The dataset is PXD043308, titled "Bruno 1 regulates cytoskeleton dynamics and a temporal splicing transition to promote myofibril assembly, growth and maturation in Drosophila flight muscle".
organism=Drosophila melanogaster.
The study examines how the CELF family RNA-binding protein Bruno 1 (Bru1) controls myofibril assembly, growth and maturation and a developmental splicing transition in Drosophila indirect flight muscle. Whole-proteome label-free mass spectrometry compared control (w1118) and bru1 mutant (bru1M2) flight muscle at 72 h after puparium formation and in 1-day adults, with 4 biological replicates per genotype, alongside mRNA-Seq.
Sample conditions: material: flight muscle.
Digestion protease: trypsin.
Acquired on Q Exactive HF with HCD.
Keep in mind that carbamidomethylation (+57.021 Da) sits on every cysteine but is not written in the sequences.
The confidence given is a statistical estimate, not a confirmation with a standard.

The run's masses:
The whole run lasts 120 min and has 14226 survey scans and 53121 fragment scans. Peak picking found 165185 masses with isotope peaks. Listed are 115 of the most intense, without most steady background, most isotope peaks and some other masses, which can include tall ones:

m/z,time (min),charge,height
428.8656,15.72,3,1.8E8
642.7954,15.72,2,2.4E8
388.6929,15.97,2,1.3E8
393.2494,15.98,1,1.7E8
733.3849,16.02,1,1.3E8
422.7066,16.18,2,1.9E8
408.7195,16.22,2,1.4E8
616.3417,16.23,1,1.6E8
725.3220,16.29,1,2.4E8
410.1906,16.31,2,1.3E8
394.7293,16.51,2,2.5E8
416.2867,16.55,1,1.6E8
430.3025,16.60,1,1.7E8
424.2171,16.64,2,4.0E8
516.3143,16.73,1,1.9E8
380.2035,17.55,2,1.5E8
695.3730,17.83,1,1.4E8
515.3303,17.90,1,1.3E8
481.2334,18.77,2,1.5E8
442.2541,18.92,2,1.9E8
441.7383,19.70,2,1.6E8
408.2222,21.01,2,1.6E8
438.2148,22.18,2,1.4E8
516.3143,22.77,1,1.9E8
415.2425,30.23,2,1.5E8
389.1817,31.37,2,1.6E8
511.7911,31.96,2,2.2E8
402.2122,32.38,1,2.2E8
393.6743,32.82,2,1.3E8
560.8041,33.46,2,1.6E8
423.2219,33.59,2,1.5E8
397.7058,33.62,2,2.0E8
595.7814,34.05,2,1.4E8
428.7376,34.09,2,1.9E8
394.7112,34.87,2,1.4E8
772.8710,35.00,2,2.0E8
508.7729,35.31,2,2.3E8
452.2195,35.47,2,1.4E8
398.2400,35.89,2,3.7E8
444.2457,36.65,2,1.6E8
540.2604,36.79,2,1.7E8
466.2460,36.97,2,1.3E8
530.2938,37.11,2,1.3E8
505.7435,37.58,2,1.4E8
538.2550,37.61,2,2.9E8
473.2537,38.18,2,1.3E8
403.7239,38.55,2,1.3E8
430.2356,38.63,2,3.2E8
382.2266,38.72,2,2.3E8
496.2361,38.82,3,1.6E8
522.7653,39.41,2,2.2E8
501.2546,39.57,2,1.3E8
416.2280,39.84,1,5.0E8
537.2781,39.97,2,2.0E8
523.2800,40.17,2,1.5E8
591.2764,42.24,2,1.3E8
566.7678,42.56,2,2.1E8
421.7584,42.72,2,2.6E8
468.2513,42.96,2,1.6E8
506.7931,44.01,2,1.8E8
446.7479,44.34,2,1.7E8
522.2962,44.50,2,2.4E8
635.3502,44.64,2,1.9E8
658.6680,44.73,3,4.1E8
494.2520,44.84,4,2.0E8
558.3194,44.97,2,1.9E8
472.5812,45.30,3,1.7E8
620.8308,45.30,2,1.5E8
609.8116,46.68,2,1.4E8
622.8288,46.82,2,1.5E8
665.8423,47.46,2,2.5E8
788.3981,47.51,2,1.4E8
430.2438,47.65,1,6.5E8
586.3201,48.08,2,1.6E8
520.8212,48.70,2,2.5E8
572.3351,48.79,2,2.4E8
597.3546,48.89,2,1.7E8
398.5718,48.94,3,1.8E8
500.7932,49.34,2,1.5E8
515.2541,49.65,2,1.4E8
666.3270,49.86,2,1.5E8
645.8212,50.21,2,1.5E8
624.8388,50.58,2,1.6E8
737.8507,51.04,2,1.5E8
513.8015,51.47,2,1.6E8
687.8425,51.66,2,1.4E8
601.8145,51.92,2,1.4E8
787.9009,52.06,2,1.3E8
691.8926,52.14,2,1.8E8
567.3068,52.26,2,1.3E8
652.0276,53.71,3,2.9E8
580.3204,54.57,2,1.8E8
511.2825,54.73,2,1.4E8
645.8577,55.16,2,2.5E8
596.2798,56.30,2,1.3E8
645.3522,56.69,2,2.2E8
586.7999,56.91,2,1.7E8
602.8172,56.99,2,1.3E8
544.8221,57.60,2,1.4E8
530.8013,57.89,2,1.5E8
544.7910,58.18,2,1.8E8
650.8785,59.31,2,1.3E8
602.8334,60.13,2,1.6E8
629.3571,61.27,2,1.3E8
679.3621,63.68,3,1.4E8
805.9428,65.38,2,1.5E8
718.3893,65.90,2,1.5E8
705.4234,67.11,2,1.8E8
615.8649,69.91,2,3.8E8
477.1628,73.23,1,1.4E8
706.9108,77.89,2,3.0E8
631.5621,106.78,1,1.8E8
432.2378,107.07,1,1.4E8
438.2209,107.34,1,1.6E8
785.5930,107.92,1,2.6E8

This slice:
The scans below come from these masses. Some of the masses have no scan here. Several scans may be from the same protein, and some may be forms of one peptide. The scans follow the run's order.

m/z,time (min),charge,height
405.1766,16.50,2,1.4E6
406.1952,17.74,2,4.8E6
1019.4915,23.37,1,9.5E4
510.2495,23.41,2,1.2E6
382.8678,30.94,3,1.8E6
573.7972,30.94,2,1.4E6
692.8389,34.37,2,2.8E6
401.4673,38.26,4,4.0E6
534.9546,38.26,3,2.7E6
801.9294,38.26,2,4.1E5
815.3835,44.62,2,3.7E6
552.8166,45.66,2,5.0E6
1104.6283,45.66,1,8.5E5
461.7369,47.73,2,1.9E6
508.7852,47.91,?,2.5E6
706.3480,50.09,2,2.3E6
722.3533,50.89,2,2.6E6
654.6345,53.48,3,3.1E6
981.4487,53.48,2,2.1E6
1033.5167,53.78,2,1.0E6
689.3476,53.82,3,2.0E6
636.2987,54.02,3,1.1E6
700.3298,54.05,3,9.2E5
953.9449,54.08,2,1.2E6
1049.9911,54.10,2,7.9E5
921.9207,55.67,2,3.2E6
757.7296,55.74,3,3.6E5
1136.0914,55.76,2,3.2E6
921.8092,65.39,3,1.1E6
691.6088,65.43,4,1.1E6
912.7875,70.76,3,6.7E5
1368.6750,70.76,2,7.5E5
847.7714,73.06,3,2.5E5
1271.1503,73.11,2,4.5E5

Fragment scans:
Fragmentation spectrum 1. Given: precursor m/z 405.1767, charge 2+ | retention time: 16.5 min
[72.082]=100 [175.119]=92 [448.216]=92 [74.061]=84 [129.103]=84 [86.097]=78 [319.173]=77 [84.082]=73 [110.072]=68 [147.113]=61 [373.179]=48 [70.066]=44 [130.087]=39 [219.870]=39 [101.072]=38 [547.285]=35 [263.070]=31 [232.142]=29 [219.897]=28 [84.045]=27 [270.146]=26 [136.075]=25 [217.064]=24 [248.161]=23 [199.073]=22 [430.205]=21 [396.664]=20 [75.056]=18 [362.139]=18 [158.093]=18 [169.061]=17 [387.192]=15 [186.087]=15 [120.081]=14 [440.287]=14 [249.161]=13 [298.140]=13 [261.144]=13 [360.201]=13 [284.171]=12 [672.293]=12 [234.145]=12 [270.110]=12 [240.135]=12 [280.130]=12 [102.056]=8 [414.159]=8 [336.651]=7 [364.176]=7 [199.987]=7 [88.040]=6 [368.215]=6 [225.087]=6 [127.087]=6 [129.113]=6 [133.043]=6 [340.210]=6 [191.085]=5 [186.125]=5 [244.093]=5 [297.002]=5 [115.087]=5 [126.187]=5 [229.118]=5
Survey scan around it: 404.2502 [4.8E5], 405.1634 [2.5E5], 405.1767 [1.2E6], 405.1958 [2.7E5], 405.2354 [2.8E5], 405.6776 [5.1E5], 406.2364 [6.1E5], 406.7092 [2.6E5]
Candidate sequences:
1) M[+15.9949]DVESGR (almost certain, 99%)
Protein: Bent, isoform I (bt, L0MN91)
Labelled peaks: 72.08 [imm V] | 84.05 [imm E-H2O] | 88.04 [imm D] | 102.06 [imm E] | 129.11 [imm R] | 158.09 [y1-NH3] | 175.12 [y1] | 199.07 [b2-CH4SO] | 232.14 [y2] | 263.07 [b2] | 298.14 [b3-CH4SO] | 319.17 [y3] | 362.14 [b3] | 373.18 [p-CH4SO^2] | 396.66 [p-NH3^2] | 430.21 [y4-H2O] | 448.22 [y4] | 547.29 [y5]

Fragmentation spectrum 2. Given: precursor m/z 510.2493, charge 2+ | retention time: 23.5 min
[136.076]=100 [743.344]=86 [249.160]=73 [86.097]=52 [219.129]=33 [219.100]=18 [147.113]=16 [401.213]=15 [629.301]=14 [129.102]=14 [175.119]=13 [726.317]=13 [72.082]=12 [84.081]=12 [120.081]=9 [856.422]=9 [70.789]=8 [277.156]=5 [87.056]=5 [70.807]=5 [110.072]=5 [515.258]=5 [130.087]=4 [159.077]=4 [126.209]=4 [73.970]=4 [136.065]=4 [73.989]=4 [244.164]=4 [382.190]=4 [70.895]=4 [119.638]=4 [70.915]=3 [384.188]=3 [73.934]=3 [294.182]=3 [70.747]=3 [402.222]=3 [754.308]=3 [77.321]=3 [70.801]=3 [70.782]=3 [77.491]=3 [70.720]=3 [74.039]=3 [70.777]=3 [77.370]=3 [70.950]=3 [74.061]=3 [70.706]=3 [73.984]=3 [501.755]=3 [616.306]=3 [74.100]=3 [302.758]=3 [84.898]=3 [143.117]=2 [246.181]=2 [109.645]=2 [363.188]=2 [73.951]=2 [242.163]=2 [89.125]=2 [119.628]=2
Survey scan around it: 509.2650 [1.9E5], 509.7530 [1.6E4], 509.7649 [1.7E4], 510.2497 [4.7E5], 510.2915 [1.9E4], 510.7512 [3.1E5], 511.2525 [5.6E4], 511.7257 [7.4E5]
Candidate sequences:
1) YINNNPER (almost certain, 99%)
Protein: Bent, isoform I (bt, L0MN91)
Labelled peaks: 86.10 [imm L/I] | 87.06 [imm N] | 136.08 [imm Y] | 175.12 [y1] | 249.16 [a2] | 277.16 [b2] | 384.19 [y3-NH3] | 401.21 [y3] | 515.26 [y4] | 629.30 [y5] | 726.32 [y6-NH3] | 743.34 [y6] | 856.42 [y7]

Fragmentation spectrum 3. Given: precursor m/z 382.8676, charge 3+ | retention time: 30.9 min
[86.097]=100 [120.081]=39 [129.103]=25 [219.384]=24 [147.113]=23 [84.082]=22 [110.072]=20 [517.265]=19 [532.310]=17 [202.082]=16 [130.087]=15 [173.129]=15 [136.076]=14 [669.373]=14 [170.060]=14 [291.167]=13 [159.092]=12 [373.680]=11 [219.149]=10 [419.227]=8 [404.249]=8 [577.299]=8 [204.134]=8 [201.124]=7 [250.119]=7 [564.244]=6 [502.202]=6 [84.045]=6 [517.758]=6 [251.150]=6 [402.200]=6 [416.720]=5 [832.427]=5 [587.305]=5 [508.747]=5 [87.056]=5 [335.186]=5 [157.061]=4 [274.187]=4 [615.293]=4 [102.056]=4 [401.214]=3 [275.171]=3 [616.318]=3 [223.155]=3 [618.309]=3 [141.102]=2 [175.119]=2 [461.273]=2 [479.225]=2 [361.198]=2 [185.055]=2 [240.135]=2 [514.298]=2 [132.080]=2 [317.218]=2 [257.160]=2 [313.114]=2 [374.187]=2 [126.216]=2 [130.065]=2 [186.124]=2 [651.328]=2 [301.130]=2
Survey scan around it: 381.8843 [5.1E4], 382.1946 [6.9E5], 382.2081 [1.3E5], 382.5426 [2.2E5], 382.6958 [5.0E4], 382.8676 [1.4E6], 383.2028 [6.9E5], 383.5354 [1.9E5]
Candidate sequences:
1) LSNYHLQSGK (almost certain, 99%)
Protein: Bent, isoform I (bt, L0MN91)
Labelled peaks: 84.05 [imm Q-NH3] | 84.08 [imm K-NH3] | 86.10 [imm L/I] | 87.06 [imm N] | 110.07 [imm H] | 129.10 [y1-H2O] | 130.09 [y1-NH3] | 136.08 [imm Y] | 147.11 [y1] | 173.13 [a2] | 186.12 [y2-H2O] | 201.12 [b2] | 202.08 [int SN] | 204.13 [y2] | 223.16 [int HL-CO] | 251.15 [int HL] | 291.17 [y3] | 301.13 [int YH] | 335.19 [y6^2] | 401.21 [y4-H2O] | 402.20 [y4-NH3] | 416.72 [y7^2] | 419.23 [y4] | 502.20 [int SNYH] | 508.75 [y9-NH3^2] | 514.30 [y5-H2O] | 517.27 [y9^2] | 532.31 [y5] | 615.29 [b5] | 669.37 [y6] | 832.43 [y7]

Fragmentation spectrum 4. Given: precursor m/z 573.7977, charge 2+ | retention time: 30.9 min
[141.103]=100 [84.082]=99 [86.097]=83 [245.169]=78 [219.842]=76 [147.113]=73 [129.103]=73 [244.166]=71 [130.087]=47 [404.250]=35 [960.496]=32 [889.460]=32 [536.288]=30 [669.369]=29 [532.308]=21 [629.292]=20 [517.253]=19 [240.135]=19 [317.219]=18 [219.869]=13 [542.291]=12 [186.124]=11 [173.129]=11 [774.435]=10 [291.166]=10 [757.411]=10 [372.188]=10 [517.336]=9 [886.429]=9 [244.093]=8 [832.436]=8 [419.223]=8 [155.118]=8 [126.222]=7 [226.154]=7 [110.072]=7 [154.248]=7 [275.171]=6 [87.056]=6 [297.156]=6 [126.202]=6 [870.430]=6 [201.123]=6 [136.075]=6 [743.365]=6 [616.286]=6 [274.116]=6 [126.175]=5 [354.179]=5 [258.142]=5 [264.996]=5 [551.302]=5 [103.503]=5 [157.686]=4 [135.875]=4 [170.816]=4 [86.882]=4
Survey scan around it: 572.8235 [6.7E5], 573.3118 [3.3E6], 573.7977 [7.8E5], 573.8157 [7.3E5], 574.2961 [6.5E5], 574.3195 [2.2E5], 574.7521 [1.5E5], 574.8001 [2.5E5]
The same neutral mass as scan 3, at another charge and at about the same time. The peaks in common include scan 3's b2, y1, y3, y4, y5, y6, y7 and y9^2.
Candidate sequences:
1) LSNYHLQSGK (almost certain, 99%)
Protein: Bent, isoform I (bt, L0MN91)
Labelled peaks: 84.08 [imm K-NH3] | 86.10 [imm L/I] | 87.06 [imm N] | 110.07 [imm H] | 129.10 [y1-H2O] | 130.09 [y1-NH3] | 136.08 [imm Y] | 147.11 [y1] | 173.13 [a2] | 186.12 [y2-H2O] | 201.12 [b2] | 258.14 [y5-NH3^2] | 291.17 [y3] | 297.16 [b3-H2O] | 419.22 [y4] | 517.25 [y9^2] | 532.31 [y5] | 669.37 [y6] | 832.44 [y7]

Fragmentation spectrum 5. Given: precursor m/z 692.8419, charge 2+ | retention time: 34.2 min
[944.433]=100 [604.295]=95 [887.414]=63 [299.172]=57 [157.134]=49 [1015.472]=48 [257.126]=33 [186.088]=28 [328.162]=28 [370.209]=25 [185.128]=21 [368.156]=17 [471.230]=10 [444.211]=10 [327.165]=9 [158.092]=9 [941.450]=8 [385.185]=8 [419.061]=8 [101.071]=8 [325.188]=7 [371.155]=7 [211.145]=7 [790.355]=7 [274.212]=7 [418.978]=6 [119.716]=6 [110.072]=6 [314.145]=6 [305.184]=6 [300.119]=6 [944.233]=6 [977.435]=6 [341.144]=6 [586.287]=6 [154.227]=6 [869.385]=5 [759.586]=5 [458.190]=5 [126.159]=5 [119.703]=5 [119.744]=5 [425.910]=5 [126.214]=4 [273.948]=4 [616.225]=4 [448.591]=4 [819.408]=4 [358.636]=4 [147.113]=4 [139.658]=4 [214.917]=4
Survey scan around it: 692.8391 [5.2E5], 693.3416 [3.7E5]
Candidate sequences:
1) AINAAGPGEPSDASK (almost certain, 99%)
Protein: Bent, isoform I (bt, L0MN91)
Labelled peaks: 147.11 [y1] | 157.13 [a2] | 158.09 [int NA-CO] | 185.13 [b2] | 186.09 [int NA] | 257.13 [int NAA] | 299.17 [b3] | 300.12 [int PSD] | 305.18 [y3] | 314.15 [int NAAG] | 341.14 [int GPGE] | 370.21 [b4] | 371.16 [int GEPS] | 444.21 [y9^2] | 458.19 [int PSDAS] | 586.29 [y6-H2O] | 604.30 [y6] | 790.36 [y8] | 887.41 [y9] | 944.43 [y10] | 1015.47 [y11]

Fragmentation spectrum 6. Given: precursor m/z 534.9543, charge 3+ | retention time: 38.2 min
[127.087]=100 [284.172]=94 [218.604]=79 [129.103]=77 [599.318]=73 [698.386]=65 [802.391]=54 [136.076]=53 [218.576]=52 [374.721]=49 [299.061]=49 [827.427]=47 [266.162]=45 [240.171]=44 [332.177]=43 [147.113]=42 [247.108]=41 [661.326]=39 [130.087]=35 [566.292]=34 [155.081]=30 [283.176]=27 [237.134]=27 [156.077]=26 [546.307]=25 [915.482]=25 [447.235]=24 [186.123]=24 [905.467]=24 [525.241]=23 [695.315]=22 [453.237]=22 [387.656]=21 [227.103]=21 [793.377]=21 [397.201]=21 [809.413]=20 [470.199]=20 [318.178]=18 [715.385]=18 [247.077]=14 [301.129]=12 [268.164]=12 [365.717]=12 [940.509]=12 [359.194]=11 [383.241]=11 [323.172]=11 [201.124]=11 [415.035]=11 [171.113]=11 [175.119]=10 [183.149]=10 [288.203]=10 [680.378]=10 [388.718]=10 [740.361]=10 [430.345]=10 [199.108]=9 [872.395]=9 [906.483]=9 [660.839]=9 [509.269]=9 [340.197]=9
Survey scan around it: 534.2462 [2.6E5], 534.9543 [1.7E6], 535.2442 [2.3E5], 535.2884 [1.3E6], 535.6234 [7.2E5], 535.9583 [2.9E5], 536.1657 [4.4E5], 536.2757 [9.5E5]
Candidate sequences:
1) PGKPEGPLEVSEVHK (almost certain, 99%)
Protein: Bent, isoform I (bt, L0MN91)
Labelled peaks: 127.09 [a2] | 129.10 [y1-H2O] | 130.09 [y1-NH3] | 147.11 [y1] | 155.08 [b2] | 266.16 [y2-H2O] | 268.16 [int GPL] | 283.18 [b3] | 284.17 [y2] | 323.17 [b7-H2O^2] | 332.18 [b7^2] | 383.24 [y3] | 388.72 [b8^2] | 453.24 [b9^2] | 509.27 [b5] | 566.29 [b6] | 599.32 [y5] | 660.84 [y12^2] | 680.38 [y6-H2O] | 698.39 [y6] | 809.41 [y7-H2O] | 827.43 [y7] | 905.47 [b9] | 940.51 [y8]

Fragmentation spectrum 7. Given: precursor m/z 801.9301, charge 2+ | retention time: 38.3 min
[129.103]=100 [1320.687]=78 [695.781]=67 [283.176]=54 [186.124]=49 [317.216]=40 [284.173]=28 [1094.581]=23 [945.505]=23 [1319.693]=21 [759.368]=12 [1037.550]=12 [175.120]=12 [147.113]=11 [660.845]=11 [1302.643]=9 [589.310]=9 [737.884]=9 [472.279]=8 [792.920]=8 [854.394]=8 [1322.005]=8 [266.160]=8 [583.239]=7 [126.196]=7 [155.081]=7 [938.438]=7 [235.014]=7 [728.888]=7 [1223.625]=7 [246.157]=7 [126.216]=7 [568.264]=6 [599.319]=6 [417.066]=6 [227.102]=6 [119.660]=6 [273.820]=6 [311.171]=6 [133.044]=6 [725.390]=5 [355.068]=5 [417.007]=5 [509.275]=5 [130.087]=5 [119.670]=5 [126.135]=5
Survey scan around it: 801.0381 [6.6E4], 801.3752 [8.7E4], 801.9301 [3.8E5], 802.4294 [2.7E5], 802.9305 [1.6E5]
Same neutral mass as scan 6, at another charge and at about the same time. Shared peaks include that scan's b2, b3, b5, y1, y2, y5 and y12^2.
Candidate sequences:
1) PGKPEGPLEVSEVHK (almost certain, 99%)
Protein: Bent, isoform I (bt, L0MN91)
Labelled peaks: 129.10 [y1-H2O] | 130.09 [y1-NH3] | 147.11 [y1] | 155.08 [b2] | 266.16 [y2-H2O] | 283.18 [b3] | 284.17 [y2] | 509.28 [b5] | 599.32 [y5] | 660.85 [y12^2] | 728.89 [b14^2] | 792.92 [p-H2O^2] | 1037.55 [y9] | 1094.58 [y10] | 1223.63 [y11] | 1302.64 [b13-NH3] | 1319.69 [b13] | 1320.69 [y12]

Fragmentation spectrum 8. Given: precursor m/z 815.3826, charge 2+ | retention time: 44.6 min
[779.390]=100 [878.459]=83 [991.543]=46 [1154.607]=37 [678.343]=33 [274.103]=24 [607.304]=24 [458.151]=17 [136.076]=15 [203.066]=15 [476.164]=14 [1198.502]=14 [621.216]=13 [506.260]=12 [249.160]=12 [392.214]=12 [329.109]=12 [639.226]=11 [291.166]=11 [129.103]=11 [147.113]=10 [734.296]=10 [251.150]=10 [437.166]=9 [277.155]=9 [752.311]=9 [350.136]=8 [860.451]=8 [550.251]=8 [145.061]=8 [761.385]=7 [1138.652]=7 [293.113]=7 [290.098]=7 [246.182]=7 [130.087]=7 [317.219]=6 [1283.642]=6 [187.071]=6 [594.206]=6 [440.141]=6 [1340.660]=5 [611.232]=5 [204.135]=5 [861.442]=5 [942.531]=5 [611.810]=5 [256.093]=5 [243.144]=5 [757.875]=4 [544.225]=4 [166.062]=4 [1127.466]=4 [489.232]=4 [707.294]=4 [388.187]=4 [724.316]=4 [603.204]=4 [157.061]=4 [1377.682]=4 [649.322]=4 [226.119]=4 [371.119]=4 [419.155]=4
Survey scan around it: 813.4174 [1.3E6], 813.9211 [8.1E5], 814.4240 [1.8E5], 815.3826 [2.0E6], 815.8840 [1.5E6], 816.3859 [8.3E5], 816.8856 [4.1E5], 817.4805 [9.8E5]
Candidate sequences:
1) SDSGEYLVTATNTSGK (almost certain, 99%)
Protein: Bent, isoform I (bt, L0MN91)
Labelled peaks: 129.10 [y1-H2O] | 130.09 [y1-NH3] | 136.08 [imm Y] | 145.06 [int SG] | 147.11 [y1] | 187.07 [int GE] | 203.07 [b2] | 204.14 [y2] | 249.16 [int YL-CO] | 256.09 [int SGE-H2O] | 274.10 [int SGE] | 277.16 [int YL] | 290.10 [b3] | 291.17 [y3] | 293.11 [int EY] | 329.11 [b4-H2O] | 350.14 [int GEY] | 392.21 [y4] | 437.17 [int SGEY] | 458.15 [b5-H2O] | 476.16 [b5] | 489.23 [y5-NH3] | 506.26 [y5] | 607.30 [y6] | 611.23 [a6] | 621.22 [b6-H2O] | 639.23 [b6] | 678.34 [y7] | 724.32 [a7] | 734.30 [b7-H2O] | 752.31 [b7] | 761.39 [y8-H2O] | 779.39 [y8] | 860.45 [y9-H2O] | 878.46 [y9] | 991.54 [y10] | 1154.61 [y11] | 1283.64 [y12] | 1340.66 [y13]

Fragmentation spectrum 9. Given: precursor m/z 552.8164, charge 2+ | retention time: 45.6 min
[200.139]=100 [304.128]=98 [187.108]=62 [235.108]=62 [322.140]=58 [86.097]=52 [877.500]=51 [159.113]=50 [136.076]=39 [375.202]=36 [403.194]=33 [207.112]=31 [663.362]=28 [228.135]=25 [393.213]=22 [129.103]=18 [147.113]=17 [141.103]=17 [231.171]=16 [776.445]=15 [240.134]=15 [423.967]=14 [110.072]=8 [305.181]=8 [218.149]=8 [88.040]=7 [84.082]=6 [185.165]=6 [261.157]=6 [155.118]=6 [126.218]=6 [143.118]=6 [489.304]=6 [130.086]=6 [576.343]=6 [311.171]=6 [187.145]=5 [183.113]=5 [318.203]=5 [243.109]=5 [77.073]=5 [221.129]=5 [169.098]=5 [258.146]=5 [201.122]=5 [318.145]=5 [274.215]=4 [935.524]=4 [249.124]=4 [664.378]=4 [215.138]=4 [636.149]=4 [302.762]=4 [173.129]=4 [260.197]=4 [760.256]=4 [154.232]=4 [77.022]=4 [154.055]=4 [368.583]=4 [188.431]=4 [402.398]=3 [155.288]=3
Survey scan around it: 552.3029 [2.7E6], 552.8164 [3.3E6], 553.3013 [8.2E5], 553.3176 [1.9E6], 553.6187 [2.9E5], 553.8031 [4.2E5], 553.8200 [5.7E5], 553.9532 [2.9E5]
Candidate sequences:
1) NITLSSGTALK (almost certain, 99%)
Protein: Bent, isoform I (bt, L0MN91)
Labelled peaks: 84.08 [imm K-NH3] | 86.10 [imm L/I] | 129.10 [y1-H2O] | 130.09 [y1-NH3] | 147.11 [y1] | 200.14 [a2] | 228.14 [b2] | 260.20 [y2] | 311.17 [b3-H2O] | 489.30 [y5] | 576.34 [y6] | 663.36 [y7] | 776.45 [y8] | 877.50 [y9]

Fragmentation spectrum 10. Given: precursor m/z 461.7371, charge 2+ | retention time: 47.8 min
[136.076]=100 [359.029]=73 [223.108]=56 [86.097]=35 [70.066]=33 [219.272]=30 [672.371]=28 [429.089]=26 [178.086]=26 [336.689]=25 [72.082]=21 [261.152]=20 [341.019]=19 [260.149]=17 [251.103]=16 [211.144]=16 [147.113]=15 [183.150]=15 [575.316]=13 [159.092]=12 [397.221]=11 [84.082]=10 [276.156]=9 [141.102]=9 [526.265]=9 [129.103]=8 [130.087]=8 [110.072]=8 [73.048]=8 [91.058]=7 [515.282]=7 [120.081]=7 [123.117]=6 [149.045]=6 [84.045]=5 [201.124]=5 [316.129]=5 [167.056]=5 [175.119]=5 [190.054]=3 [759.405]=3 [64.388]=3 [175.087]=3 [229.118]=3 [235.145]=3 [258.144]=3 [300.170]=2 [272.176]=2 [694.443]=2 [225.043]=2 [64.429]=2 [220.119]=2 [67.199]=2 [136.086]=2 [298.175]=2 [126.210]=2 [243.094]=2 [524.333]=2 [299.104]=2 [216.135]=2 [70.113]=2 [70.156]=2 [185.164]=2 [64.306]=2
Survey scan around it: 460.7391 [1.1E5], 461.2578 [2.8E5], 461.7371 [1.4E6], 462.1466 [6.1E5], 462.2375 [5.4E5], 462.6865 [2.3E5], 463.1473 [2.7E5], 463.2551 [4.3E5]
Candidate sequences:
1) YSPLWEK (almost certain, 98%)
Protein: Bent, isoform I (bt, L0MN91)
Labelled peaks: 70.07 [imm P] | 84.05 [imm E-H2O] | 84.08 [imm K-NH3] | 86.10 [imm L/I] | 129.10 [y1-H2O] | 130.09 [y1-NH3] | 136.08 [imm Y] | 147.11 [y1] | 159.09 [imm W] | 183.15 [int PL-CO] | 211.14 [int PL] | 223.11 [a2] | 251.10 [b2] | 258.14 [y2-H2O] | 272.18 [int LW-CO] | 276.16 [y2] | 298.18 [int SPL] | 300.17 [int LW] | 316.13 [int WE] | 336.69 [y5^2] | 397.22 [int PLW] | 526.27 [int PLWE] | 575.32 [y4] | 672.37 [y5] | 759.41 [y6]

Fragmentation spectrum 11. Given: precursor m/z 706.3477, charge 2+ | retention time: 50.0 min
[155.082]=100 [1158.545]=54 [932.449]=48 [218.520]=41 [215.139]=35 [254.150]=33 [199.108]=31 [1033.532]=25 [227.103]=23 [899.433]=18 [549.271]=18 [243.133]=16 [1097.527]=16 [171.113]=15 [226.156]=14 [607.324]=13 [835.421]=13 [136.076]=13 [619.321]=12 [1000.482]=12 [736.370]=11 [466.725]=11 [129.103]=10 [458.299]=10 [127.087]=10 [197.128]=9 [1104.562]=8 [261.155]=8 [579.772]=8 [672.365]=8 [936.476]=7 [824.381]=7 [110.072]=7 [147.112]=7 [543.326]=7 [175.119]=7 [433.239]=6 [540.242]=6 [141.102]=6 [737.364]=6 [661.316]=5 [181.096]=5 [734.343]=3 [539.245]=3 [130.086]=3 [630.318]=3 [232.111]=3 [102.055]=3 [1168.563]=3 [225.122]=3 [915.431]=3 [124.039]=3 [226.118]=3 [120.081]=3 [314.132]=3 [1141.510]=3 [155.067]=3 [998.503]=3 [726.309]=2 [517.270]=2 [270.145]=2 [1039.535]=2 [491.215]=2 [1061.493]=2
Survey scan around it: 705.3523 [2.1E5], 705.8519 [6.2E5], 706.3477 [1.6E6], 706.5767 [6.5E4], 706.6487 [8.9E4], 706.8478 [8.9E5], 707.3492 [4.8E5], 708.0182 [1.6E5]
Candidate sequences:
1) PGVPEPTDWTANK (almost certain, 99%)
Protein: Bent, isoform I (bt, L0MN91)
Labelled peaks: 102.06 [imm E] | 127.09 [a2] | 129.10 [y1-H2O] | 130.09 [y1-NH3] | 147.11 [y1] | 155.08 [b2] | 171.11 [int PT-CO] | 181.10 [int PT-H2O] | 197.13 [int VP] | 199.11 [int PT] | 226.16 [a3] | 227.10 [int PE] | 254.15 [b3] | 261.16 [y2] | 314.13 [int PTD] | 433.24 [y4] | 466.73 [y8^2] | 579.77 [y10^2] | 619.32 [y5] | 726.31 [int PEPTDW] | 734.34 [y6] | 915.43 [y8-NH3] | 932.45 [y8] | 1061.49 [y9] | 1141.51 [y10-NH3] | 1158.55 [y10]

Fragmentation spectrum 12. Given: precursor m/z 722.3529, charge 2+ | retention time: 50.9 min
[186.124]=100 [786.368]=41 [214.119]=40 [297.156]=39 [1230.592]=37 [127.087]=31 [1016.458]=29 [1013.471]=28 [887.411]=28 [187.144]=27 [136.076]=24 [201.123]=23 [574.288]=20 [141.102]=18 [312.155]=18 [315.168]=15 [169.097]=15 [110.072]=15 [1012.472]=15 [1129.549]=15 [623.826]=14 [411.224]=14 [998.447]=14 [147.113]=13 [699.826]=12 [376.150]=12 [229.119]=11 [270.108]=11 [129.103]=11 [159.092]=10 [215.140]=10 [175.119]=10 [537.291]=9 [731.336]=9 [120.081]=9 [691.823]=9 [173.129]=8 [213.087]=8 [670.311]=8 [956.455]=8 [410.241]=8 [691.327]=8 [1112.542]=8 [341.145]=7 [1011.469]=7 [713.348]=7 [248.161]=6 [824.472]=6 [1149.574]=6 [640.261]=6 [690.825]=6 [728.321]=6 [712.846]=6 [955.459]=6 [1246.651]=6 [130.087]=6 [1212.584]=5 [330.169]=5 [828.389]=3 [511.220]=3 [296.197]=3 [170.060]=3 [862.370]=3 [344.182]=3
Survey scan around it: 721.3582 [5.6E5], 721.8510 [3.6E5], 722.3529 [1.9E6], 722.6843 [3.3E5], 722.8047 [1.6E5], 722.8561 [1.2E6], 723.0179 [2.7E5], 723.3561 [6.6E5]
Candidate sequences:
1) NVTIETPDYYTK (almost certain, 99%)
Protein: Bent, isoform I (bt, L0MN91)
Labelled peaks: 129.10 [y1-H2O] | 130.09 [y1-NH3] | 136.08 [imm Y] | 147.11 [y1] | 173.13 [int VT-CO] | 186.12 [a2] | 187.14 [int TI-CO] | 201.12 [int VT] | 213.09 [int PD] | 214.12 [b2] | 215.14 [int TI] | 248.16 [y2] | 297.16 [b3-H2O] | 315.17 [b3] | 344.18 [int TIE] | 376.15 [int PDY] | 410.24 [b4-H2O] | 411.22 [y3] | 574.29 [y4] | 640.26 [int PDYYT] | 713.35 [p-H2O^2] | 786.37 [y6] | 887.41 [y7] | 998.45 [y8-H2O] | 1016.46 [y8] | 1129.55 [y9] | 1212.58 [y10-H2O] | 1230.59 [y10]

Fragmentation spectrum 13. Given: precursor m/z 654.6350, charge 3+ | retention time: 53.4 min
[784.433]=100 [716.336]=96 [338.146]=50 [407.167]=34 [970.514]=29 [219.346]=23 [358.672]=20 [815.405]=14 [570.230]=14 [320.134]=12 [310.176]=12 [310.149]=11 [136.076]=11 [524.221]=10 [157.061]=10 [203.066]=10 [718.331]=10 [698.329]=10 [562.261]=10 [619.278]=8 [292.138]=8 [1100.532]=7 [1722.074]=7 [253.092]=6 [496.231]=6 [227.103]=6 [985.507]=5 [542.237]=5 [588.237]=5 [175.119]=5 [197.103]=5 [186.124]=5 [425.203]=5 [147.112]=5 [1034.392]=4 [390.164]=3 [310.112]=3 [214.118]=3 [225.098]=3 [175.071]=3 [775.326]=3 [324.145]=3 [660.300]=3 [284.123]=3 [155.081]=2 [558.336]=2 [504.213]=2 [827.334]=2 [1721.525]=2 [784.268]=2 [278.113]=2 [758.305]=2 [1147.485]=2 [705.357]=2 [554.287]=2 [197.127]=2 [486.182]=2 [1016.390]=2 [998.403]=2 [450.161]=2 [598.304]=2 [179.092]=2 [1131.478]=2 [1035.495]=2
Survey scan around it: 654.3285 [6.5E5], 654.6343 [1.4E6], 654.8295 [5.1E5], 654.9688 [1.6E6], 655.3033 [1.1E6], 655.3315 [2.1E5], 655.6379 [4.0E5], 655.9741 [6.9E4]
Candidate sequences:
1) SDGPEYNVDGLVPGHDYK (almost certain, 99%)
Protein: Bent, isoform I (bt, L0MN91)
Labelled peaks: 136.08 [imm Y] | 147.11 [y1] | 175.07 [a2] | 203.07 [b2] | 284.12 [int GPE] | 292.14 [int PGH] | 310.11 [int GHD] | 310.15 [y5^2] | 310.18 [y2] | 358.67 [y6^2] | 390.16 [int PEY] | 407.17 [int PGHD] | 425.20 [y3] | 486.18 [b5] | 562.26 [y4] | 570.23 [int PGHDY] | 619.28 [y5] | 698.33 [y6-H2O] | 716.34 [y6] | 815.41 [y7] | 985.51 [y9] | 1016.39 [b10-H2O] | 1034.39 [b10] | 1100.53 [y10] | 1147.49 [b11]

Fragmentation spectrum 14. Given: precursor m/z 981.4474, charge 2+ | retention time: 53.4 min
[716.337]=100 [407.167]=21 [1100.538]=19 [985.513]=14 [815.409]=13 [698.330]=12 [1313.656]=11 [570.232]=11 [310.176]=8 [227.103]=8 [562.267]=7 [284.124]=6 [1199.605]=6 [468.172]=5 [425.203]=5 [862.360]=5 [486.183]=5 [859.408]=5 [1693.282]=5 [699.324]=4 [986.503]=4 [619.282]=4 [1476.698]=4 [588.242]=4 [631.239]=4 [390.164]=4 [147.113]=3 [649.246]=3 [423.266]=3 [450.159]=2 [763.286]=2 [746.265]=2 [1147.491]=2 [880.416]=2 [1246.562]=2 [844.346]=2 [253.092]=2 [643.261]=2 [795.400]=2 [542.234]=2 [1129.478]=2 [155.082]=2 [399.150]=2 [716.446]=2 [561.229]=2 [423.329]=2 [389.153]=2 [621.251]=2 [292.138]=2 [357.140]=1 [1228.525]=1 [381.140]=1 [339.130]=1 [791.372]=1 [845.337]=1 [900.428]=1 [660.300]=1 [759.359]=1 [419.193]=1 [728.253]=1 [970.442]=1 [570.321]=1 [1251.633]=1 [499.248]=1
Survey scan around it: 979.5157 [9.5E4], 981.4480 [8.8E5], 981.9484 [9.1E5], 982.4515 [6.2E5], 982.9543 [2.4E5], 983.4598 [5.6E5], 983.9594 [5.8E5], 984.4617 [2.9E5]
Same neutral mass as scan 13, in a different charge state and at about the same time. Recurring here: scan 13's y2, y3, y4, y5, y6, y7, y9 and y10.
Candidate sequences:
1) SDGPEYNVDGLVPGHDYK (almost certain, 99%)
Protein: Bent, isoform I (bt, L0MN91)
Labelled peaks: 147.11 [y1] | 155.08 [int GP] | 227.10 [int PE] | 253.09 [int HD] | 284.12 [int GPE] | 292.14 [int PGH] | 310.18 [y2] | 339.13 [b4-H2O] | 357.14 [b4] | 390.16 [int PEY] | 399.15 [int DGPE] | 407.17 [int PGHD] | 425.20 [y3] | 468.17 [b5-H2O] | 486.18 [b5] | 562.27 [y4] | 570.23 [int PGHDY] | 619.28 [y5] | 621.25 [a6] | 631.24 [b6-H2O] | 649.25 [b6] | 698.33 [y6-H2O] | 716.34 [y6] | 746.27 [b7-NH3] | 763.29 [b7] | 815.41 [y7] | 844.35 [b8-H2O] | 845.34 [b8-NH3] | 862.36 [b8] | 880.42 [y16^2] | 985.51 [y9] | 1100.54 [y10] | 1129.48 [b11-H2O] | 1147.49 [b11] | 1199.61 [y11] | 1246.56 [b12] | 1313.66 [y12] | 1476.70 [y13]

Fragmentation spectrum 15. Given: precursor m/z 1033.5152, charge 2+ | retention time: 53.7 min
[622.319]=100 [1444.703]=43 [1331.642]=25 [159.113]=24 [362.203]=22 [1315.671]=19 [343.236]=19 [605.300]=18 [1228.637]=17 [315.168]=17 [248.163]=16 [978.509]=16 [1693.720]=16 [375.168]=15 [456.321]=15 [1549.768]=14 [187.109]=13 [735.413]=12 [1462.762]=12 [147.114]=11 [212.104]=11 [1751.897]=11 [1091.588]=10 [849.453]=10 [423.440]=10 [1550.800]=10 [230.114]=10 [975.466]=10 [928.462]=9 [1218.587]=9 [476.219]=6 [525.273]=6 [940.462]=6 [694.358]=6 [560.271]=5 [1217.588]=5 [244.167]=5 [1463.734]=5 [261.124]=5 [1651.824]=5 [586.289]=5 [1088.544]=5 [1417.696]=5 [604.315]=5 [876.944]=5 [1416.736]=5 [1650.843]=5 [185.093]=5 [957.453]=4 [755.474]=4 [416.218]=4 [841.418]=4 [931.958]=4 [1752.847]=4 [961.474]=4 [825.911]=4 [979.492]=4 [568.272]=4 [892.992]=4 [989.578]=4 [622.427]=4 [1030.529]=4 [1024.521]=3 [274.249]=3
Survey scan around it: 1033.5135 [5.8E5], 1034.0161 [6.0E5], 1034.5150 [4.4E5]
Candidate sequences:
1) SVQTTSFSHIENLPYNTK (almost certain, 99%)
Protein: Bent, isoform I (bt, L0MN91)
Labelled peaks: 147.11 [y1] | 159.11 [a2] | 187.11 [b2] | 212.10 [int QT-H2O] | 230.11 [int QT] | 248.16 [y2] | 261.12 [int PY] | 315.17 [b3] | 362.20 [y3] | 375.17 [int PYN] | 416.22 [b4] | 476.22 [int PYNT] | 525.27 [y4] | 586.29 [b6-H2O] | 604.32 [y5-H2O] | 605.30 [y5-NH3] | 622.32 [y5] | 735.41 [y6] | 825.91 [y14^2] | 849.45 [y7] | 931.96 [y16-NH3^2] | 940.46 [y16^2] | 957.45 [b9-H2O] | 961.47 [y8-NH3] | 975.47 [b9] | 978.51 [y8] | 1024.52 [p-H2O^2] | 1088.54 [b10] | 1091.59 [y9] | 1217.59 [b11] | 1228.64 [y10] | 1315.67 [y11] | 1331.64 [b12] | 1444.70 [b13] | 1462.76 [y12] | 1549.77 [y13] | 1650.84 [y14] | 1751.90 [y15]

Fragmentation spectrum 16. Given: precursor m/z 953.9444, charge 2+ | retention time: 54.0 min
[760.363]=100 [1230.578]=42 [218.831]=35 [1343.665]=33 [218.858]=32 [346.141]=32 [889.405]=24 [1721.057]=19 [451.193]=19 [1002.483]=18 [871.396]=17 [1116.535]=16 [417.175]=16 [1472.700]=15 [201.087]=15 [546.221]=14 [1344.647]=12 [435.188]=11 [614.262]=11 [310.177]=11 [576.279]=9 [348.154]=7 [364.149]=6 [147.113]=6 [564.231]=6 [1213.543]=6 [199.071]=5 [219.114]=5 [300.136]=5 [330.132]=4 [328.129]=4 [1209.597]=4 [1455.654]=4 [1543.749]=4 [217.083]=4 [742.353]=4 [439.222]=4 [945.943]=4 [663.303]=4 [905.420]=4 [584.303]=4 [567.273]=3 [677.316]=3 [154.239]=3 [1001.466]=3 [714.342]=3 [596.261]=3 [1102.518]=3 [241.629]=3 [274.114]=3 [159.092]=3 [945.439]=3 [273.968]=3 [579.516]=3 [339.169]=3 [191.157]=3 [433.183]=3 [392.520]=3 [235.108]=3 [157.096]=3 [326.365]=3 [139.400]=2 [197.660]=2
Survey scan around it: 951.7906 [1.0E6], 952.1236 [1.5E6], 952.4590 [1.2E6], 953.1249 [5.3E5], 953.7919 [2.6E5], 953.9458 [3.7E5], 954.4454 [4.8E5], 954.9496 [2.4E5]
Candidate sequences:
1) ESFAELNNLEPSHEYK (almost certain, 99%)
Protein: Bent, isoform I (bt, L0MN91)
Labelled peaks: 147.11 [y1] | 199.07 [b2-H2O] | 201.09 [int AE] | 217.08 [b2] | 219.11 [int FA] | 235.11 [int SF] | 310.18 [y2] | 346.14 [b3-H2O] | 348.15 [int FAE] | 364.15 [b3] | 417.18 [b4-H2O] | 435.19 [b4] | 439.22 [y3] | 451.19 [int EPSH] | 546.22 [b5-H2O] | 564.23 [b5] | 576.28 [y4] | 614.26 [int PSHEY] | 663.30 [y5] | 677.32 [b6] | 742.35 [y6-H2O] | 760.36 [y6] | 871.40 [y7-H2O] | 889.41 [y7] | 945.44 [p-NH3^2] | 945.94 [p-NH3^2 M+1] | 1001.47 [b9-NH3] | 1002.48 [y8] | 1116.54 [y9] | 1213.54 [y10-NH3] | 1230.58 [y10] | 1343.67 [y11] | 1472.70 [y12] | 1543.75 [y13]

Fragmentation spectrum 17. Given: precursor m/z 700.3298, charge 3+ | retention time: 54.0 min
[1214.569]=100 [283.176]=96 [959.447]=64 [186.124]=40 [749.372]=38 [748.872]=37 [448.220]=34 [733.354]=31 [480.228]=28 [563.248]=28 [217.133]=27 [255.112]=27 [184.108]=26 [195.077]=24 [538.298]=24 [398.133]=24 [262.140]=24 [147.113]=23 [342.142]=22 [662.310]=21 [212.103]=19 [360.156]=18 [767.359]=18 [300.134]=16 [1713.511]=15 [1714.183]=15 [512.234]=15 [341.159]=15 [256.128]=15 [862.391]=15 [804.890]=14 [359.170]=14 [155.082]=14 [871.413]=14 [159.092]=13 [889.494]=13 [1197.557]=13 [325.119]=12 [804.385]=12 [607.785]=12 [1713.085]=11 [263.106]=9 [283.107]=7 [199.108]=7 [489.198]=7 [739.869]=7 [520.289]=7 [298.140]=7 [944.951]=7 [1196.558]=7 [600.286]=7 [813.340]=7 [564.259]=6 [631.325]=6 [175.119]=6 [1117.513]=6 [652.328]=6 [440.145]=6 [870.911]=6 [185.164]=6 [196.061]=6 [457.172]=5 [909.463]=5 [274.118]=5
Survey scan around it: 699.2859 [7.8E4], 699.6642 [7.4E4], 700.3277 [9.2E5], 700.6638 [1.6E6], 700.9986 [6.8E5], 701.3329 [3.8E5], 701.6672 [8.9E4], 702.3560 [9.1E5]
Candidate sequences:
1) NPFDEPGKPGTPEAVDWDK (almost certain, 99%)
Protein: Bent, isoform I (bt, L0MN91)
Labelled peaks: 147.11 [y1] | 155.08 [int PG] | 159.09 [imm W] | 184.11 [a2] | 186.12 [int GK] | 195.08 [b2-NH3] | 199.11 [int TP] | 212.10 [b2] | 256.13 [int PGT] | 262.14 [y2] | 283.18 [int PGK] | 298.14 [int PEA] | 341.16 [b3-H2O] | 342.14 [b3-NH3] | 359.17 [b3] | 360.16 [int PFD] | 448.22 [y3] | 457.17 [b4-NH3] | 480.23 [y8^2] | 489.20 [int PFDE] | 512.23 [int PEAVD] | 538.30 [int PGKPGT] | 563.25 [y4] | 607.79 [y11^2] | 662.31 [y5] | 733.35 [y6] | 739.87 [y14-H2O^2] | 748.87 [y14^2] | 749.37 [y14^2 M+1] | 804.39 [y15-H2O^2] | 804.89 [y15-NH3^2] | 862.39 [y7] | 870.91 [y16^2] | 959.45 [y8] | 1117.51 [y10] | 1196.56 [y11-H2O] | 1197.56 [y11-NH3] | 1214.57 [y11]

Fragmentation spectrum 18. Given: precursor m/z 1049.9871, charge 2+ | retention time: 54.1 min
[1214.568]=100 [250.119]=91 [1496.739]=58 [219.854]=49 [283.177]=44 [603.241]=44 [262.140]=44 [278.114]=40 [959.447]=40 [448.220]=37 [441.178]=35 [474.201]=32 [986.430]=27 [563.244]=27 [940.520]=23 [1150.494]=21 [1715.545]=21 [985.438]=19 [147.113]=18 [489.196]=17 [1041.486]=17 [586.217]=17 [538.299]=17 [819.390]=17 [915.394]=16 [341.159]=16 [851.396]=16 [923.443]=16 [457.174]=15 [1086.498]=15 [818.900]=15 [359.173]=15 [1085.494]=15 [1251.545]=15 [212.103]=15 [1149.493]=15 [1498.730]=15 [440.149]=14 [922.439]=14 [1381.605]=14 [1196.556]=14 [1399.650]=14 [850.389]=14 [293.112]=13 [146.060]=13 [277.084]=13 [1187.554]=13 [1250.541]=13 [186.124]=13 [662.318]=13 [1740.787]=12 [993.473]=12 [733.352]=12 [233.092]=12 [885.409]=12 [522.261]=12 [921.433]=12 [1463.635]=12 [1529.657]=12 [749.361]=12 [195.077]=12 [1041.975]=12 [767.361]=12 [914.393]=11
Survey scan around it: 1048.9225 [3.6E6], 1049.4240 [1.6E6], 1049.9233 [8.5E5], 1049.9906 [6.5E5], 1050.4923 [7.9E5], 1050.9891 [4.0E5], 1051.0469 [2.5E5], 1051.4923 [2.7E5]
Same neutral mass as scan 17, at another charge and at about the same time. Shared peaks include that scan's y1, y2, y3, y4, y5, y6, y8 and y11.
Candidate sequences:
1) NPFDEPGKPGTPEAVDWDK (almost certain, 99%)
Protein: Bent, isoform I (bt, L0MN91)
Labelled peaks: 147.11 [y1] | 186.12 [int GK] | 195.08 [b2-NH3] | 212.10 [b2] | 262.14 [y2] | 283.18 [int PGK] | 341.16 [b3-H2O] | 359.17 [b3] | 448.22 [y3] | 457.17 [b4-NH3] | 474.20 [b4] | 489.20 [int PFDE] | 538.30 [int PGKPGT] | 563.24 [y4] | 586.22 [b5-NH3] | 603.24 [b5] | 662.32 [y5] | 733.35 [y6] | 885.41 [b8] | 959.45 [y8] | 1041.49 [p-NH3^2] | 1196.56 [y11-H2O] | 1214.57 [y11] | 1496.74 [y14]

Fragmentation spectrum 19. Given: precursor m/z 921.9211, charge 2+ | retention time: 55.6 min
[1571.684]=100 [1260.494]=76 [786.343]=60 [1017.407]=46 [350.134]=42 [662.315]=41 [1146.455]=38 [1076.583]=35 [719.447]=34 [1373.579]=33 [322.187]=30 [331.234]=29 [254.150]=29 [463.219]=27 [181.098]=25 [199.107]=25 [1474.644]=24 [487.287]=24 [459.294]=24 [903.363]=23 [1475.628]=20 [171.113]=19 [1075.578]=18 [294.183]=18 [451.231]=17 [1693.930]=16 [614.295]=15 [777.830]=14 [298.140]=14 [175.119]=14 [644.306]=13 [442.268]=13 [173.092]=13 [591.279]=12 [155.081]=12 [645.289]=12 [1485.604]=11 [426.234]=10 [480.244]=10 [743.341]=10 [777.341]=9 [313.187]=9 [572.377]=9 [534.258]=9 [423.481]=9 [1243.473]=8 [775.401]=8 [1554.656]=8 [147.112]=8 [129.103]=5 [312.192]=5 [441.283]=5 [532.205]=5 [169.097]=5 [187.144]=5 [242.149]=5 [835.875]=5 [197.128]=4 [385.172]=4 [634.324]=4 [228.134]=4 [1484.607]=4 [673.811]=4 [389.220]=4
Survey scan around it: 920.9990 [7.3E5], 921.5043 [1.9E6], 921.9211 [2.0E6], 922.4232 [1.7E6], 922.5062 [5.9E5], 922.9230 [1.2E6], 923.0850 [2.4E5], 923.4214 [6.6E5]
Candidate sequences:
1) ATVPTLNENCEYEFR (almost certain, 99%)
Protein: Bent, isoform I (bt, L0MN91)
Labelled peaks: 155.08 [b2-H2O] | 171.11 [int PT-CO] | 173.09 [b2] | 175.12 [y1] | 181.10 [int PT-H2O] | 197.13 [int VP] | 199.11 [int PT] | 228.13 [int LN] | 254.15 [b3-H2O] | 294.18 [int PTL-H2O] | 312.19 [int PTL] | 322.19 [y2] | 426.23 [int PTLN] | 451.23 [y3] | 614.30 [y4] | 743.34 [y5] | 777.34 [y12-H2O^2] | 777.83 [y12-NH3^2] | 786.34 [y12^2] | 835.88 [y13^2] | 903.36 [y6] | 1017.41 [y7] | 1146.46 [y8] | 1243.47 [y9-NH3] | 1260.49 [y9] | 1373.58 [y10] | 1474.64 [y11] | 1554.66 [y12-NH3] | 1571.68 [y12]

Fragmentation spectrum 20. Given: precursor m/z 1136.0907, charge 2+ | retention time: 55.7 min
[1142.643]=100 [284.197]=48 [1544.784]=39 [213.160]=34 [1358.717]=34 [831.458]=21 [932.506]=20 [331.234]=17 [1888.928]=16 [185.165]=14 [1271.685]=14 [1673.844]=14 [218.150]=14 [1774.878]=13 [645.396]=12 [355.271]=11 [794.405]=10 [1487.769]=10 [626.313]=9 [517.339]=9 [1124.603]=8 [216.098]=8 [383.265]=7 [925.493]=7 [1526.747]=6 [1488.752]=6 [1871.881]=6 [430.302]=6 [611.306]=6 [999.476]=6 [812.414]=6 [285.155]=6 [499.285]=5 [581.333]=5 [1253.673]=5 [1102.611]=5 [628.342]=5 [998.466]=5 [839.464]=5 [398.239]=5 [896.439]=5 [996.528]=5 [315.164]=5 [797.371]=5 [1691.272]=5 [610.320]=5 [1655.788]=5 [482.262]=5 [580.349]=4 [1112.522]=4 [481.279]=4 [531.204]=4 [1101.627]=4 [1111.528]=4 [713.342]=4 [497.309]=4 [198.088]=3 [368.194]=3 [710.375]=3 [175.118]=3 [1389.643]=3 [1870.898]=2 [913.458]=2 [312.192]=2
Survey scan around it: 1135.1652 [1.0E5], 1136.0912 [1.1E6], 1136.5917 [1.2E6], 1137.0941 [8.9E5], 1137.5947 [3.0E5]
Candidate sequences:
1) VLAVNTEGESEPLTGEQSVIAK (almost certain, 99%)
Protein: Bent, isoform I (bt, L0MN91)
Labelled peaks: 185.17 [a2] | 198.09 [int NT-H2O] | 213.16 [b2] | 216.10 [int NT] | 218.15 [y2] | 284.20 [b3] | 285.16 [int AVN] | 312.19 [int PLT] | 315.16 [int VNT] | 331.23 [y3] | 355.27 [a4] | 383.27 [b4] | 398.24 [int LAVN] | 430.30 [y4] | 497.31 [b5] | 517.34 [y5] | 580.35 [b6-H2O] | 581.33 [b6-NH3] | 626.31 [int PLTGEQ] | 645.40 [y6] | 710.38 [b7-NH3] | 831.46 [y8] | 896.44 [b9-NH3] | 913.46 [b9] | 932.51 [y9] | 1111.53 [b11-H2O] | 1112.52 [b11-NH3] | 1142.64 [y11] | 1253.67 [y12-H2O] | 1271.69 [y12] | 1358.72 [y13] | 1487.77 [y14] | 1544.78 [y15] | 1673.84 [y16] | 1774.88 [y17] | 1870.90 [y18-H2O] | 1871.88 [y18-NH3] | 1888.93 [y18]

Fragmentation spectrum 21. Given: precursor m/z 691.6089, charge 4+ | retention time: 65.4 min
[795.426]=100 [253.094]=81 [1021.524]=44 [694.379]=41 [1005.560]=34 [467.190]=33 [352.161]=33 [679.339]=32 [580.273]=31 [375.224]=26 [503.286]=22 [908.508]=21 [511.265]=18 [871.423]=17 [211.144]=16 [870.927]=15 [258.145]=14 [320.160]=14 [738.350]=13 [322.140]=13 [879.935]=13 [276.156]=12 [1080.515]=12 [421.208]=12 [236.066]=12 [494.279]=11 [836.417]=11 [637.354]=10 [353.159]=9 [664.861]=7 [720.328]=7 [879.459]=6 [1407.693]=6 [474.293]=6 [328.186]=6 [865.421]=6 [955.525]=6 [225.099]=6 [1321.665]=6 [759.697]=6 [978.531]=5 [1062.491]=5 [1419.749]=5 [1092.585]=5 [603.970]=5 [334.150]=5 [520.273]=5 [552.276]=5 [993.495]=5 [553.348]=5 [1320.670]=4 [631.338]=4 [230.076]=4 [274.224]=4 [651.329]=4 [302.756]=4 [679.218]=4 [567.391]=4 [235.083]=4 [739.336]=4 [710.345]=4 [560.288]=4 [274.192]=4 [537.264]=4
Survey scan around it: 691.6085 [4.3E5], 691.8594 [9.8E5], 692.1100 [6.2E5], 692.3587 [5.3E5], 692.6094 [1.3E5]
Candidate sequences:
1) DHVDLVWRPPINDGGSPITGYVVEK (almost certain, 99%)
Protein: Bent, isoform I (bt, L0MN91)
Labelled peaks: 211.14 [int PI] | 225.10 [a2] | 230.08 [int ND] | 235.08 [b2-H2O] | 253.09 [b2] | 258.15 [y2-H2O] | 276.16 [y2] | 320.16 [int GYV] | 322.14 [int TGY] | 328.19 [int VDL] | 334.15 [b3-H2O] | 352.16 [b3] | 375.22 [y3] | 421.21 [int TGYV] | 467.19 [b4] | 474.29 [y4] | 494.28 [y9-H2O^2] | 503.29 [y9^2] | 511.27 [b8^2] | 537.26 [int PPIND] | 552.28 [a5] | 580.27 [b5] | 637.35 [y5] | 664.86 [b11^2] | 679.34 [b6] | 694.38 [y6] | 795.43 [y7] | 836.42 [b15^2] | 865.42 [b7] | 870.93 [b16-H2O^2] | 871.42 [b16-NH3^2] | 879.94 [b16^2] | 908.51 [y8] | 1005.56 [y9] | 1021.52 [b8] | 1321.67 [y13]

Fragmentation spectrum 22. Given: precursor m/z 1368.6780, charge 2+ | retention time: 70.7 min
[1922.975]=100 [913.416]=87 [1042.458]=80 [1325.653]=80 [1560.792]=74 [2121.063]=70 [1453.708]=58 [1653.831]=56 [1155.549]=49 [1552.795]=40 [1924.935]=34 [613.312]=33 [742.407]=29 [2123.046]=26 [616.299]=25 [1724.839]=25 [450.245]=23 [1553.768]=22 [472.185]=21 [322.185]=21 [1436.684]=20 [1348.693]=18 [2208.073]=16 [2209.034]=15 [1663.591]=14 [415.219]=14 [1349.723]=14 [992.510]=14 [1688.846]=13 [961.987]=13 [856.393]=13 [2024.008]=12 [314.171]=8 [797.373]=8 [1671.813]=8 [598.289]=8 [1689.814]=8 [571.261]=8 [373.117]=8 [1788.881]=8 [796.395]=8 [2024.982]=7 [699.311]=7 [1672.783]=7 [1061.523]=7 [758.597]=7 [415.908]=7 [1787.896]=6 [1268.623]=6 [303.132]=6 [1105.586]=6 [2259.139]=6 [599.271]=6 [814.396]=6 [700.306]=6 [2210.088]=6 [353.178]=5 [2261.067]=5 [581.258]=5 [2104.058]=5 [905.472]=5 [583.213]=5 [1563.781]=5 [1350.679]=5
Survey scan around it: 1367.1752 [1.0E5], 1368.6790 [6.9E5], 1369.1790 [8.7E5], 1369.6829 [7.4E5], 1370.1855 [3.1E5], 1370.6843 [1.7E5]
Candidate sequences:
1) ALETNSPTPTATVQGLIEGNEYQFR (almost certain, 99%)
Protein: Bent, isoform I (bt, L0MN91)
Labelled peaks: 303.13 [int TNS] | 314.17 [b3] | 322.19 [y2] | 415.22 [b4] | 450.25 [y3] | 598.29 [b6-H2O] | 599.27 [b6-NH3] | 613.31 [y4] | 616.30 [b6] | 796.40 [b8-H2O] | 797.37 [b8-NH3] | 814.40 [b8] | 856.39 [y6] | 913.42 [y7] | 961.99 [y17^2] | 1042.46 [y8] | 1155.55 [y9] | 1268.62 [y10] | 1325.65 [y11] | 1436.68 [y12-NH3] | 1453.71 [y12] | 1552.80 [y13] | 1563.78 [b16-H2O] | 1653.83 [y14] | 1724.84 [y15] | 1922.98 [y17] | 2024.01 [y18] | 2104.06 [y19-NH3] | 2121.06 [y19] | 2208.07 [y20]

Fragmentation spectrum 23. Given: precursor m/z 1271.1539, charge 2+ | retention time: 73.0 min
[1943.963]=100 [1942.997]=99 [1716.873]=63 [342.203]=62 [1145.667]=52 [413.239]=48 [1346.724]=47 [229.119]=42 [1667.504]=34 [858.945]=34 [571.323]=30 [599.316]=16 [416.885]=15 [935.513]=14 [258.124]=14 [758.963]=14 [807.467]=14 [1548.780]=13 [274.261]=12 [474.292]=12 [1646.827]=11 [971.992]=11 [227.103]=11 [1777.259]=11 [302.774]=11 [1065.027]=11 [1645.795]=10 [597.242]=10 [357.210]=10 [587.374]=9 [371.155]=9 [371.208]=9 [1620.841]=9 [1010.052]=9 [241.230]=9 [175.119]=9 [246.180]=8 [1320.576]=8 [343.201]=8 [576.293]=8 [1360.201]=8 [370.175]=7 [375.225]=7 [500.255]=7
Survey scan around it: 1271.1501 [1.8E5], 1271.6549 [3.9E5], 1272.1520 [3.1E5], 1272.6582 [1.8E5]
Candidate sequences:
1) VELAWPEPASDGGSPIQGYIVEVK (almost certain, 99%)
Protein: Bent, isoform I (bt, L0MN91)
Labelled peaks: 227.10 [int PE] | 229.12 [b2] | 246.18 [y2] | 258.12 [int AW] | 342.20 [b3] | 357.21 [y3-H2O] | 371.16 [int PASD] | 371.21 [int LAW] | 375.23 [y3] | 413.24 [b4] | 474.29 [y4] | 571.32 [a5] | 587.37 [y5] | 599.32 [b5] | 807.47 [y7] | 858.95 [y17^2] | 935.51 [y8] | 971.99 [y19^2] | 1065.03 [y20^2] | 1145.67 [y10] | 1346.72 [y13] | 1548.78 [y15] | 1716.87 [y17] | 1943.00 [y19]

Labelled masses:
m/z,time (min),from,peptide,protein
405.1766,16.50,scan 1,M[+15.9949]DVESGR,"Bent, isoform I (L0MN91)"
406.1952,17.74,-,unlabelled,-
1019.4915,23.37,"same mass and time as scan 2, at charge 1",YINNNPER,"Bent, isoform I (L0MN91)"
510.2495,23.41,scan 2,YINNNPER,"Bent, isoform I (L0MN91)"
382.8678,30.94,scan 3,LSNYHLQSGK,"Bent, isoform I (L0MN91)"
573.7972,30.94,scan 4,LSNYHLQSGK,"Bent, isoform I (L0MN91)"
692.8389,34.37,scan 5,AINAAGPGEPSDASK,"Bent, isoform I (L0MN91)"
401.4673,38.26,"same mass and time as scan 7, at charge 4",PGKPEGPLEVSEVHK,"Bent, isoform I (L0MN91)"
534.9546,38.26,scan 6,PGKPEGPLEVSEVHK,"Bent, isoform I (L0MN91)"
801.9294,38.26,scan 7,PGKPEGPLEVSEVHK,"Bent, isoform I (L0MN91)"
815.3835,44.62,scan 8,SDSGEYLVTATNTSGK,"Bent, isoform I (L0MN91)"
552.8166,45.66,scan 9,NITLSSGTALK,"Bent, isoform I (L0MN91)"
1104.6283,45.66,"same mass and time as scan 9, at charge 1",NITLSSGTALK,"Bent, isoform I (L0MN91)"
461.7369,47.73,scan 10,YSPLWEK,"Bent, isoform I (L0MN91)"
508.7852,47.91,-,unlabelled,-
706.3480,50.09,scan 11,PGVPEPTDWTANK,"Bent, isoform I (L0MN91)"
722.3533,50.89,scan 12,NVTIETPDYYTK,"Bent, isoform I (L0MN91)"
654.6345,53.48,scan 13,SDGPEYNVDGLVPGHDYK,"Bent, isoform I (L0MN91)"
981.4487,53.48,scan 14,SDGPEYNVDGLVPGHDYK,"Bent, isoform I (L0MN91)"
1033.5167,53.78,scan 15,SVQTTSFSHIENLPYNTK,"Bent, isoform I (L0MN91)"
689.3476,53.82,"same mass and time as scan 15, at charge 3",SVQTTSFSHIENLPYNTK,"Bent, isoform I (L0MN91)"
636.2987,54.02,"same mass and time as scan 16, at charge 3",ESFAELNNLEPSHEYK,"Bent, isoform I (L0MN91)"
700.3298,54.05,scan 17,NPFDEPGKPGTPEAVDWDK,"Bent, isoform I (L0MN91)"
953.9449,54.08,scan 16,ESFAELNNLEPSHEYK,"Bent, isoform I (L0MN91)"
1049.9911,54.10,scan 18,NPFDEPGKPGTPEAVDWDK,"Bent, isoform I (L0MN91)"
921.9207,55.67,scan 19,ATVPTLNENCEYEFR,"Bent, isoform I (L0MN91)"
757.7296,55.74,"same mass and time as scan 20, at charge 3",VLAVNTEGESEPLTGEQSVIAK,"Bent, isoform I (L0MN91)"
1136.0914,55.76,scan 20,VLAVNTEGESEPLTGEQSVIAK,"Bent, isoform I (L0MN91)"
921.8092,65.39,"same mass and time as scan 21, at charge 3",DHVDLVWRPPINDGGSPITGYVVEK,"Bent, isoform I (L0MN91)"
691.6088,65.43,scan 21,DHVDLVWRPPINDGGSPITGYVVEK,"Bent, isoform I (L0MN91)"
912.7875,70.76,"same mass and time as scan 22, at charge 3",ALETNSPTPTATVQGLIEGNEYQFR,"Bent, isoform I (L0MN91)"
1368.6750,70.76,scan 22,ALETNSPTPTATVQGLIEGNEYQFR,"Bent, isoform I (L0MN91)"
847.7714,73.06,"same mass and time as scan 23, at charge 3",VELAWPEPASDGGSPIQGYIVEVK,"Bent, isoform I (L0MN91)"
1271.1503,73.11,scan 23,VELAWPEPASDGGSPIQGYIVEVK,"Bent, isoform I (L0MN91)"

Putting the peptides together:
- Scans 1, 2, 3, 4, 5, 6, 7, 8, 9, 10, 11, 12, 13, 14, 15, 16, 17, 18, 19, 20, 21, 22 and 23: 19 peptides of Bent, isoform I (bt, L0MN91). These scans cover residues 4158-4164, 4173-4188, 4191-4256, 4281-4295, 4298-4312, 4363-4388, 4417-4431, 4470-4487, 4520-4556, 4559-4590, 4627-4637, 4654-4675 and 4684-4699 of its 8866 residues.